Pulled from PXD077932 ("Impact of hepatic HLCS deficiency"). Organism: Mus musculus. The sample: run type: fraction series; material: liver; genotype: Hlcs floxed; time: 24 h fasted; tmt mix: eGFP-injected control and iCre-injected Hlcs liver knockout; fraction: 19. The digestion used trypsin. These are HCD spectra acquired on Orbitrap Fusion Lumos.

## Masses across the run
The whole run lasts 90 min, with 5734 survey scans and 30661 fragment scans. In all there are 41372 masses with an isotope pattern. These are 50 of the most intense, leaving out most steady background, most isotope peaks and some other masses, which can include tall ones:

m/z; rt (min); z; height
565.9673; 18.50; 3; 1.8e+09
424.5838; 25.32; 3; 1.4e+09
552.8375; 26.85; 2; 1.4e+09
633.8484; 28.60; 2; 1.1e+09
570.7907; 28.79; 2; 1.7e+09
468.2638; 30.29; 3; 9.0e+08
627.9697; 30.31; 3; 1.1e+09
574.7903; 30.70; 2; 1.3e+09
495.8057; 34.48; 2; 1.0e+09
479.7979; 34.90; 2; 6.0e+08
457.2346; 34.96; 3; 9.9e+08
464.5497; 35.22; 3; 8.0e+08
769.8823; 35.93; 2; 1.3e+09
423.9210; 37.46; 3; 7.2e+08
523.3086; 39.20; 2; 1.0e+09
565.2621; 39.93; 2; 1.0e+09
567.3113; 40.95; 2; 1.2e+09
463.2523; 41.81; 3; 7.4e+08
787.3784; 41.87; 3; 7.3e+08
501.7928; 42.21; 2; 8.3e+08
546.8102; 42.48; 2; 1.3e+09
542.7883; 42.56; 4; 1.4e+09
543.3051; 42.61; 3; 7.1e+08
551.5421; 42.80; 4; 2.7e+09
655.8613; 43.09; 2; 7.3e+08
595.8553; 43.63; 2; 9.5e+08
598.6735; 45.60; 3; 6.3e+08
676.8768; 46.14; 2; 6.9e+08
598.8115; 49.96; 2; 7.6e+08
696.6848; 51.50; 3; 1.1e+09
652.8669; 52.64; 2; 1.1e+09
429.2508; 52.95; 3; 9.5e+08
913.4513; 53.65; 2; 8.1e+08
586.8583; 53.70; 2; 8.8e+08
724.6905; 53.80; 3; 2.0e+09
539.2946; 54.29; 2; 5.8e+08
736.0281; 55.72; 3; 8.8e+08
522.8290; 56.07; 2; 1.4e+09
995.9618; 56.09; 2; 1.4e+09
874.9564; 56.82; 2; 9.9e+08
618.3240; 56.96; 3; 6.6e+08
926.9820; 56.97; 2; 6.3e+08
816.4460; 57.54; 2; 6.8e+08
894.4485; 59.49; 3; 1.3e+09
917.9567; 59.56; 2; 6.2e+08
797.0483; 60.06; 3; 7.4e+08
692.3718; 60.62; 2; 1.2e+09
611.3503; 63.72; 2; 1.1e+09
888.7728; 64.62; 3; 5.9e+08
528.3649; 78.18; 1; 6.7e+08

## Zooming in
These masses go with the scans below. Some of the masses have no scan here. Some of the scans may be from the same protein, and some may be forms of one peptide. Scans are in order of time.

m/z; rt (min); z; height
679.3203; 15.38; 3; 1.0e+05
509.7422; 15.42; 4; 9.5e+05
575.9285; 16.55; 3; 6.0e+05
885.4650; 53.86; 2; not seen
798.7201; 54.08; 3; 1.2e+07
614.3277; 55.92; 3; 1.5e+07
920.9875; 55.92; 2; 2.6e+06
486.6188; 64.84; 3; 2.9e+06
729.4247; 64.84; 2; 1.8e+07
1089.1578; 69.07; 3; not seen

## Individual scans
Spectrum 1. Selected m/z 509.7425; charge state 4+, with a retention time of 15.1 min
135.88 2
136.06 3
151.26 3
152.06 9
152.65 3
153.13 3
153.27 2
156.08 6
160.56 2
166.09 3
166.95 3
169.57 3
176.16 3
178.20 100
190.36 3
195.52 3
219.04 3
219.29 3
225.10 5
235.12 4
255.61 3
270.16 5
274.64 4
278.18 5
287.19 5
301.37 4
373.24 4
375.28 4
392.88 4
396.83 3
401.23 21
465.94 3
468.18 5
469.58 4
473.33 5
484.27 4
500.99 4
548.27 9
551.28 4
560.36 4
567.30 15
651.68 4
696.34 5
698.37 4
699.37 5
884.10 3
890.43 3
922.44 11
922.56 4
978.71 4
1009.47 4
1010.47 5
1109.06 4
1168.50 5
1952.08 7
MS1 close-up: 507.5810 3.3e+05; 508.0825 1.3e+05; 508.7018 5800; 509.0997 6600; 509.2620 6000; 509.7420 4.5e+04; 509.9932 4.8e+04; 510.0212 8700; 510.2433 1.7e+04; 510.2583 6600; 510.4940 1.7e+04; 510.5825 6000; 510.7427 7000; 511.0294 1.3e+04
Fragment annotation: y1 (156.08) | y2-H2O (235.12) | b1 (287.19) | a2 (373.24) | b2 (401.23) | DQHS internal (468.18) | b3-CH4SO (484.27) | b3 (548.27) | y5 (567.30) | y6 (696.34) | b5-CH4SO (698.37) | b6 (890.43) | y8 (922.44) | y9 (1009.47) | y9 iso1 (1010.47)
Hits:
#1 (tmt)-GNM(ox)VDQHSPEEGTRPH (99%)
Source protein: Selenocysteine lyase (Scly, Q9JLI6)

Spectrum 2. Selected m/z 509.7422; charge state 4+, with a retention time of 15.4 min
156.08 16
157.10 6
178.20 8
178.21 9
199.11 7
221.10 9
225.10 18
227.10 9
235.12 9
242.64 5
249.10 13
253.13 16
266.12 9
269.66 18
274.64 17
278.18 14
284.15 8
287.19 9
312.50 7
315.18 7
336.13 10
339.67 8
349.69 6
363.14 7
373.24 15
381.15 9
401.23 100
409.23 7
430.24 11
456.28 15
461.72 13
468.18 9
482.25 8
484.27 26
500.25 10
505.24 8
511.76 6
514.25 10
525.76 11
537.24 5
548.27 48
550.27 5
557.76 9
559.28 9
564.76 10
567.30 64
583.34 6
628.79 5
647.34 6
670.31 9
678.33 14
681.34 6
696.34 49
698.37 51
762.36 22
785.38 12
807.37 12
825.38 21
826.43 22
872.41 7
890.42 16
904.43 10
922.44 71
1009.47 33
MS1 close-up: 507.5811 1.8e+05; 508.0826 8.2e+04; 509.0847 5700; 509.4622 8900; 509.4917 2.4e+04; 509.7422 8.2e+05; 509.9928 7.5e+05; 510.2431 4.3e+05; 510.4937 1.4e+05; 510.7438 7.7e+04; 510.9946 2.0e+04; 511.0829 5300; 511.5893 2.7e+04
The same precursor as scan 1 and at about the same time. The peaks in common include scan 1's b2, b3, b6, y1, y5, y6, y8 and y9.
Fragment annotation: y1 (156.08) | PE-CO internal (199.11) | HS internal (225.10) | PE internal (227.10) | y2-H2O (235.12) | y2 (253.13) | QH internal (266.12) | y5^2+ (284.15) | b1 (287.19) | GTR internal (315.18) | y6-H2O^2+ (339.67) | a2 (373.24) | DQH internal (381.15) | b2 (401.23) | y3 (409.23) | y8^2+ (461.72) | DQHS internal (468.18) | b3-CH4SO (484.27) | y9^2+ (505.24) | b7^2+ (514.25) | b3 (548.27) | y5-NH3 (550.27) | b8^2+ (557.76) | y10-H2O^2+ (564.76) | y5 (567.30) | b4-CH4SO (583.34) | y11-H2O^2+ (628.79) | b4 (647.34) | PEEGTR internal (670.31) | y6-H2O (678.33) | y6 (696.34) | b5-CH4SO (698.37) | b5 (762.36) | y7-H2O (807.37) | y7 (825.38) | b6-CH4SO (826.43) | b6-H2O (872.41) | b6 (890.42) | y8-H2O (904.43) | y8 (922.44) | y9 (1009.47)
Hits:
#1 (tmt)-GNM(ox)VDQHSPEEGTRPH (99%)
Source protein: Selenocysteine lyase (Scly, Q9JLI6)

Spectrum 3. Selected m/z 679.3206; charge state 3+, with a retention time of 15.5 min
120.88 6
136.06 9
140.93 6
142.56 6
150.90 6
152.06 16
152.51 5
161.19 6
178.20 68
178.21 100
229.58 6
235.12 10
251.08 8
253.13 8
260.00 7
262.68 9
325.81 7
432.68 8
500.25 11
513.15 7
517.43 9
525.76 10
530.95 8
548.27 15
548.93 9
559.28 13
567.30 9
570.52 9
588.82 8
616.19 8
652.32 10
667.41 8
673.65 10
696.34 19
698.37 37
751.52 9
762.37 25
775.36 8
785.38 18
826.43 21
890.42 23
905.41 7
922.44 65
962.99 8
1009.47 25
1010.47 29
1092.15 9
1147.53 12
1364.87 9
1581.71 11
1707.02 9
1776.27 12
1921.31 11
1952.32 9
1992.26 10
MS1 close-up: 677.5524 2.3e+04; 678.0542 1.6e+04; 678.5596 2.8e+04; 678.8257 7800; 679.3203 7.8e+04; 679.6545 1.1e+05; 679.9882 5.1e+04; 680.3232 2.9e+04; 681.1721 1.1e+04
Same neutral mass as scan 2, at another charge and at about the same time. Recurring here: that scan's b3, b5, b6, y2, y5, y6, y8 and y9.
Fragment annotation: y2-H2O (235.12) | y2 (253.13) | b3 (548.27) | y5 (567.30) | y6 (696.34) | b5-CH4SO (698.37) | b5 (762.37) | b6-CH4SO (826.43) | b6 (890.42) | y8-NH3 (905.41) | y8 (922.44) | y9 (1009.47) | y9 iso1 (1010.47)
Hits:
#1 (tmt)-GNM(ox)VDQHSPEEGTRPH (99%)
Source protein: Selenocysteine lyase (Scly, Q9JLI6)

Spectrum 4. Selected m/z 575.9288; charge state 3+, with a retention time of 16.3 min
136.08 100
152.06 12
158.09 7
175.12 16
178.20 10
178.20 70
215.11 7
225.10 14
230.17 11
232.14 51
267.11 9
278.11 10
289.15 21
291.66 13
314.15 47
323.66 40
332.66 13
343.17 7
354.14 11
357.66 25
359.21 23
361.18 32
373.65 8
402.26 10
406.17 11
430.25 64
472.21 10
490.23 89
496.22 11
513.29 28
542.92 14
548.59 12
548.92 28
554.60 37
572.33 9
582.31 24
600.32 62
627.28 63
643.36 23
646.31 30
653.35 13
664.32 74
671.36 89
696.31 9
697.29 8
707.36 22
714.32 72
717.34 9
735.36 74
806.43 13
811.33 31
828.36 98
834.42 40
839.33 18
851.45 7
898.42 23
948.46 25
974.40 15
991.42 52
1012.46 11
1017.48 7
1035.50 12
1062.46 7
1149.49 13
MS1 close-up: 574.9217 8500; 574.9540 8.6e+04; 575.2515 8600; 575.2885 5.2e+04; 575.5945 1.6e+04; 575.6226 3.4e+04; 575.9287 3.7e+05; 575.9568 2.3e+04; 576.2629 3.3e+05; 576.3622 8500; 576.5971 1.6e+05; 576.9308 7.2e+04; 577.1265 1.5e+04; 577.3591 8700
Fragment annotation: Imm-Y (136.08) | y1-NH3 (158.09) | y1 (175.12) | y2-NH3 (215.11) | SH internal (225.10) | cleaved tag (230.17) | y2 (232.14) | HE internal (267.11) | YN internal (278.11) | y5^2+ (314.15) | y3-H2O (343.17) | SHE internal (354.14) | y6^2+ (357.66) | b1 (359.21) | y3 (361.18) | a2 (402.26) | y7-NH3^2+ (406.17) | b2 (430.25) | y4-H2O (472.21) | y4 (490.23) | y8^2+ (496.22) | b3-CH4SO (513.29) | p-CH4SO^3+ (554.60) | b4-CH4SO (600.32) | y5 (627.28) | b4-H2O (646.31) | b4 (664.32) | b5-CH4SO (671.36) | y6-H2O (696.31) | y6-NH3 (697.29) | a5 (707.36) | y6 (714.32) | b5-H2O (717.34) | b5 (735.36) | y7-NH3 (811.33) | y7 (828.36) | b6-CH4SO (834.42) | b6 (898.42) | b7-CH4SO (948.46) | y8-NH3 (974.40) | y8 (991.42) | b7 (1012.46) | b8-CH4SO (1035.50) | y9 (1062.46) | y10 (1149.49)
Hits:
#1 (tmt)-EAM(ox)SAYNSHEEGR (99%)
Source protein: Glycogen debranching enzyme (Agl, F8VPN4)

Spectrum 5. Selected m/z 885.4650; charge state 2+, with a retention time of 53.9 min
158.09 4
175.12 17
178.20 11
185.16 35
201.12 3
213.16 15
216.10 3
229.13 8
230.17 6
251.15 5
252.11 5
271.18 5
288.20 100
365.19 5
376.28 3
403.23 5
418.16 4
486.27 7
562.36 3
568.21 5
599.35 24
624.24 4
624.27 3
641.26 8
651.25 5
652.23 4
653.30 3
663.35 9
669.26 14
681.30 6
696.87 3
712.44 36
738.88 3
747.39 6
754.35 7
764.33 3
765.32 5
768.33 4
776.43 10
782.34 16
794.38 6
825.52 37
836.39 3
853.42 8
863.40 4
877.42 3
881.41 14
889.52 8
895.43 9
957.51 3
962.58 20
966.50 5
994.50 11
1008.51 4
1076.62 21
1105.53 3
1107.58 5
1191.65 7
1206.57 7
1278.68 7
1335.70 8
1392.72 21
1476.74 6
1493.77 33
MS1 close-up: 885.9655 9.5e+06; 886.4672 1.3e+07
Fragment annotation: y1-NH3 (158.09) | y1 (175.12) | a2 (185.16) | b2 (213.16) | TGG internal (216.10) | y2-NH3 (271.18) | y2 (288.20) | NHL internal (365.19) | y3 (403.23) | y4-CH4SO (486.27) | y5-CH4SO (599.35) | y5 (663.35) | y6-CH4SO (712.44) | y6 (776.43) | y7-CH4SO (825.52) | a9 (853.42) | b9-H2O (863.40) | b9 (881.41) | y7 (889.52) | y8-CH4SO (962.58) | a10 (966.50) | b10 (994.50) | y9-CH4SO (1076.62) | b11 (1107.58) | y10-CH4SO (1191.65) | y11-CH4SO (1278.68) | y12-CH4SO (1335.70) | y13-CH4SO (1392.72) | y14-CH4SO (1493.77)
Hits:
#1 IVTGGSDNHLILM(ox)DLR (85%)
#2 anything else (15%)
Source protein: Serine hydroxymethyltransferase, cytosolic (Shmt1, P50431)

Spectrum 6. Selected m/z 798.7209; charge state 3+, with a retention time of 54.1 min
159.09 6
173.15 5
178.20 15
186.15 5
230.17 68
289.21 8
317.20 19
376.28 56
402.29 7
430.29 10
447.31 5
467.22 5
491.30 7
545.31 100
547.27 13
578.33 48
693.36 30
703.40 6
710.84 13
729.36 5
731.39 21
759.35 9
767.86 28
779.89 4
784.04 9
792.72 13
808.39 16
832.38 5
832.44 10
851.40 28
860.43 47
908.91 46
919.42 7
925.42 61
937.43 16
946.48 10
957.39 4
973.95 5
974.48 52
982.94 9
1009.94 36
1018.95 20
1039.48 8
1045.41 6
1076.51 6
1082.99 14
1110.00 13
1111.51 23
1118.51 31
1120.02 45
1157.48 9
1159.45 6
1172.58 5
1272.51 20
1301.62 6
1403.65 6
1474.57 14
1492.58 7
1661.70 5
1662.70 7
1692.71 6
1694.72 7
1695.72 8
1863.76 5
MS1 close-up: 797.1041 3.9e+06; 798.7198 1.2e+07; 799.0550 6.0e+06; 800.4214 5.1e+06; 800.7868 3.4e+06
Fragment annotation: Imm-W (159.09) | cleaved tag (230.17) | a1 (289.21) | b1 (317.20) | y1 (376.28) | a2 (402.29) | b2 (430.29) | y2 (491.30) | b3 (545.31) | y7^2+ (547.27) | y3 (578.33) | y4 (693.36) | a4 (703.40) | y10^2+ (710.84) | b10^2+ (729.36) | b4 (731.39) | y11-NH3^2+ (759.35) | y11^2+ (767.86) | p-H2O^3+ (792.72) | y5 (808.39) | y12^2+ (832.38) | a5 (832.44) | b12^2+ (851.40) | b5 (860.43) | b13^2+ (908.91) | y6-H2O (919.42) | y13^2+ (925.42) | y6 (937.43) | a6 (946.48) | b6 (974.48) | y14^2+ (982.94) | b15^2+ (1009.94) | y15^2+ (1039.48) | y7-NH3 (1076.51) | b8 (1172.58) | b9 (1301.62) | y10-NH3 (1403.65)
Hits:
#1 (tmt)-SLDWENPTEREDDSDK(tmt) (99%)
Source protein: Glycogen debranching enzyme (Agl, F8VPN4)

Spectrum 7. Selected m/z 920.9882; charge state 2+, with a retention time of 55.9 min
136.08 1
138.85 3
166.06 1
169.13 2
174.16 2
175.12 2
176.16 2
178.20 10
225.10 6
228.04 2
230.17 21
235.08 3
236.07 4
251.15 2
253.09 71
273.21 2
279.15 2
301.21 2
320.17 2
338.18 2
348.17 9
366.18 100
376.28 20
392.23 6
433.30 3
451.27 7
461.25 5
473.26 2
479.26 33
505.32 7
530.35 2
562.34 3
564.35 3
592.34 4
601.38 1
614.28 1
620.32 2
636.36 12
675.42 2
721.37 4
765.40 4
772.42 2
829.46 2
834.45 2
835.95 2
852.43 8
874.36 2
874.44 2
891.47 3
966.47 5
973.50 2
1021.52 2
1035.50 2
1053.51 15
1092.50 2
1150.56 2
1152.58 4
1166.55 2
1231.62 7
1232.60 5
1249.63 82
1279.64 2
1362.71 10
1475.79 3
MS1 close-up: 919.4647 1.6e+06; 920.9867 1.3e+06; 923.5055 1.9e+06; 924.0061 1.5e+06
Fragment annotation: a2 (225.10) | cleaved tag (230.17) | b2-H2O (235.08) | HL internal (251.15) | b2 (253.09) | a3 (338.18) | b3-H2O (348.17) | b3 (366.18) | y1 (376.28) | a4 (451.27) | b4-H2O (461.25) | b4 (479.26) | y2 (505.32) | a5 (564.35) | b5 (592.34) | PVSNSE internal (614.28) | y3 (636.36) | y4 (765.40) | y5 (852.43) | y6 (966.47) | y7-H2O (1035.50) | y7 (1053.51) | y8 (1152.58) | y9-H2O (1231.62) | y9-NH3 (1232.60) | y9 (1249.63) | y10 (1362.71) | y11 (1475.79)
Hits:
#1 DHLLIPVSNSEMEK(tmt) (99%)
Source protein: N(G),N(G)-dimethylarginine dimethylaminohydrolase 1 (Ddah1, Q9CWS0)

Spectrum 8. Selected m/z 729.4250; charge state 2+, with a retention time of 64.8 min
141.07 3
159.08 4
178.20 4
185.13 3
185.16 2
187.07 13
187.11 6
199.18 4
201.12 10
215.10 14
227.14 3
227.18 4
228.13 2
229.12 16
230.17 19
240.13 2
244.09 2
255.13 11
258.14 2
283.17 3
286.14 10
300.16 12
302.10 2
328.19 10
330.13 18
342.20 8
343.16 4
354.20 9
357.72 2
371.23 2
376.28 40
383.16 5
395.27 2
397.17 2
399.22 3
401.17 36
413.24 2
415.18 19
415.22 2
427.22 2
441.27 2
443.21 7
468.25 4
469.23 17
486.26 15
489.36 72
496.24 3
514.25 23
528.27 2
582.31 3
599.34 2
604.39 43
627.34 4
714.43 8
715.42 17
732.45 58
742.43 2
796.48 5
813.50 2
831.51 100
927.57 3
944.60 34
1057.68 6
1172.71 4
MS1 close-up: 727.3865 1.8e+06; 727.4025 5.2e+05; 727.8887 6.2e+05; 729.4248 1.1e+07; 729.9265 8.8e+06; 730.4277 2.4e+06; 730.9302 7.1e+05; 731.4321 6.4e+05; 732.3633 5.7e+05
Fragment annotation: a2 (159.08) | b2 (187.07) | DV-CO internal (187.11) | LI-CO internal (199.18) | DL-CO internal (201.12) | DV internal (215.10) | LI internal (227.18) | VQ internal (228.13) | DL internal (229.12) | cleaved tag (230.17) | QD internal (244.09) | a3 (258.14) | b3 (286.14) | VDL internal (328.19) | DVD internal (330.13) | DLI internal (342.20) | VQD internal (343.16) | y1 (376.28) | b4-H2O (383.16) | b4 (401.17) | VDLI internal (441.27) | DVDL internal (443.21) | a5 (486.26) | y2 (489.36) | b5-H2O (496.24) | b5 (514.25) | a6 (599.34) | y3 (604.39) | b6 (627.34) | y4-H2O (714.43) | y4-NH3 (715.42) | y4 (732.45) | y5-H2O (813.50) | y5 (831.51) | y6-NH3 (927.57) | y6 (944.60) | y7 (1057.68) | y8 (1172.71)
Hits:
#1 ADVDLIVQDLK(tmt) (99%)
Source protein: Selenocysteine lyase (Scly, Q9JLI6)

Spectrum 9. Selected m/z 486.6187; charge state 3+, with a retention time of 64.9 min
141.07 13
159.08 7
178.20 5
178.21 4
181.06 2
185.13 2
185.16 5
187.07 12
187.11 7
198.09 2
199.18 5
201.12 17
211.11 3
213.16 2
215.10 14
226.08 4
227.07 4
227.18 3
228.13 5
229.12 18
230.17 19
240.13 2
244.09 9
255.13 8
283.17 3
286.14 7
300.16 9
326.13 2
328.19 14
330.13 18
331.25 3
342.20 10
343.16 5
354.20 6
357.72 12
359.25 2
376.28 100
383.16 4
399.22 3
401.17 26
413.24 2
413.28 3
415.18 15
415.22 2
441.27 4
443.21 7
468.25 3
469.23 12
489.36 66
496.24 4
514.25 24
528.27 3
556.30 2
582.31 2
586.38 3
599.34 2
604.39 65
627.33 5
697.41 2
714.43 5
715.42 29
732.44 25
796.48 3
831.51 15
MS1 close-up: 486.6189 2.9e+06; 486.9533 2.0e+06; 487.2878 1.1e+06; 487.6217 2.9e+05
Same neutral mass as scan 8, in a different charge state and at about the same time. The peaks in common include that scan's b4, b5, b6, y1, y2, y3, y4 and y5.
Fragment annotation: a2 (159.08) | IV-CO internal (185.16) | b2 (187.07) | DV-CO internal (187.11) | LI-CO internal (199.18) | DL-CO internal (201.12) | IV internal (213.16) | DV internal (215.10) | LI internal (227.18) | VQ internal (228.13) | DL internal (229.12) | cleaved tag (230.17) | QD internal (244.09) | b3 (286.14) | VDL internal (328.19) | DVD internal (330.13) | DLI internal (342.20) | VQD internal (343.16) | y4-H2O^2+ (357.72) | y1-NH3 (359.25) | y1 (376.28) | b4-H2O (383.16) | b4 (401.17) | VDLI internal (441.27) | DVDL internal (443.21) | y2 (489.36) | b5-H2O (496.24) | b5 (514.25) | y3-H2O (586.38) | a6 (599.34) | y3 (604.39) | b6 (627.33) | y4-H2O (714.43) | y4-NH3 (715.42) | y4 (732.44) | y5 (831.51)
Hits:
#1 ADVDLIVQDLK(tmt) (99%)
Source protein: Selenocysteine lyase (Scly, Q9JLI6)

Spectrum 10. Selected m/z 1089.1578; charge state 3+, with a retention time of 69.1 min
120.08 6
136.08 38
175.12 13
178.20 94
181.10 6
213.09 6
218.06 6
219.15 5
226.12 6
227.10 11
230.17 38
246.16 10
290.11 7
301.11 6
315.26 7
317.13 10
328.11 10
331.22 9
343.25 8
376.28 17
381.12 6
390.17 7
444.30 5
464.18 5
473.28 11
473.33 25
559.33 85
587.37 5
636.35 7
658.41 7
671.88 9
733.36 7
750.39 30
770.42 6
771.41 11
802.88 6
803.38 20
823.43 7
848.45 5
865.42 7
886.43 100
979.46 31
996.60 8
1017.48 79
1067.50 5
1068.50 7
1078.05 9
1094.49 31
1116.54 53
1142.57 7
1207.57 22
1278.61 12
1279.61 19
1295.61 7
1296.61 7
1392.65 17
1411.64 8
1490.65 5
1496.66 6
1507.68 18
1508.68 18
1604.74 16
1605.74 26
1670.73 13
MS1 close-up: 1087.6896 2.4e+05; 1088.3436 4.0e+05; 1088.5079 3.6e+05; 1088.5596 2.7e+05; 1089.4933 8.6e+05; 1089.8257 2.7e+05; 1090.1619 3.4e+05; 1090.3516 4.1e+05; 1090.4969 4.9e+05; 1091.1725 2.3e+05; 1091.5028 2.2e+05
Fragment annotation: Imm-Y (136.08) | y1 (175.12) | DP internal (213.09) | C(cam)G internal (218.06) | cleaved tag (230.17) | y2 (246.16) | DNA internal (301.11) | C(cam)GV internal (317.13) | DPD internal (328.11) | b1 (331.22) | YC(cam)G internal (381.12) | b2 (444.30) | YDNA internal (464.18) | y4 (473.28) | b3 (559.33) | y5 (636.35) | y6-NH3 (733.36) | y6 (750.39) | b5 (771.41) | y7 (865.42) | b6 (886.43) | y8 (979.46) | b7 (1017.48) | y9 (1094.49) | b8 (1116.54) | y10 (1207.57) | y11 (1278.61) | b9 (1279.61) | y12 (1392.65) | y13-NH3 (1490.65) | b11 (1496.66) | y13 (1507.68) | y13 iso1 (1508.68) | y14 (1670.73)
Hits:
#1 (tmt)-TLDPDDMVYC(cam)GVYDNALDNDNYNLAR (99%)
Source protein: Glycogen debranching enzyme (Agl, F8VPN4)

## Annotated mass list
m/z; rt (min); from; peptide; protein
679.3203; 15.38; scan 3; (tmt)-GNM(ox)VDQHSPEEGTRPH; Scly
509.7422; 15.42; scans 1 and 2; (tmt)-GNM(ox)VDQHSPEEGTRPH; Scly
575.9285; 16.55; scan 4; (tmt)-EAM(ox)SAYNSHEEGR; Agl
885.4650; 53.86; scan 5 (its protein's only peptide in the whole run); IVTGGSDNHLILM(ox)DLR; Shmt1 (rests on one peptide)
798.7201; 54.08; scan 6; (tmt)-SLDWENPTEREDDSDK(tmt); Agl
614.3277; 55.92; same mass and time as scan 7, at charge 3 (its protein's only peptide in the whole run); DHLLIPVSNSEMEK(tmt); Ddah1 (rests on one peptide)
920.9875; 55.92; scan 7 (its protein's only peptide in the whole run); DHLLIPVSNSEMEK(tmt); Ddah1 (rests on one peptide)
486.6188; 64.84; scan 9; ADVDLIVQDLK(tmt); Scly
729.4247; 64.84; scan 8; ADVDLIVQDLK(tmt); Scly
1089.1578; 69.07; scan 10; (tmt)-TLDPDDMVYC(cam)GVYDNALDNDNYNLAR; Agl

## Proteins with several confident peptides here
- Scans 1, 2, 3, 8 and 9: 2 peptides of Selenocysteine lyase (Scly, Q9JLI6). These scans cover residues 110-125 and 412-422 of its 432 residues.
- Scans 4, 6 and 10: 3 peptides of Glycogen debranching enzyme (Agl, F8VPN4). These scans cover residues 64-79, 579-591 and 1416-1441 of its 1532 residues.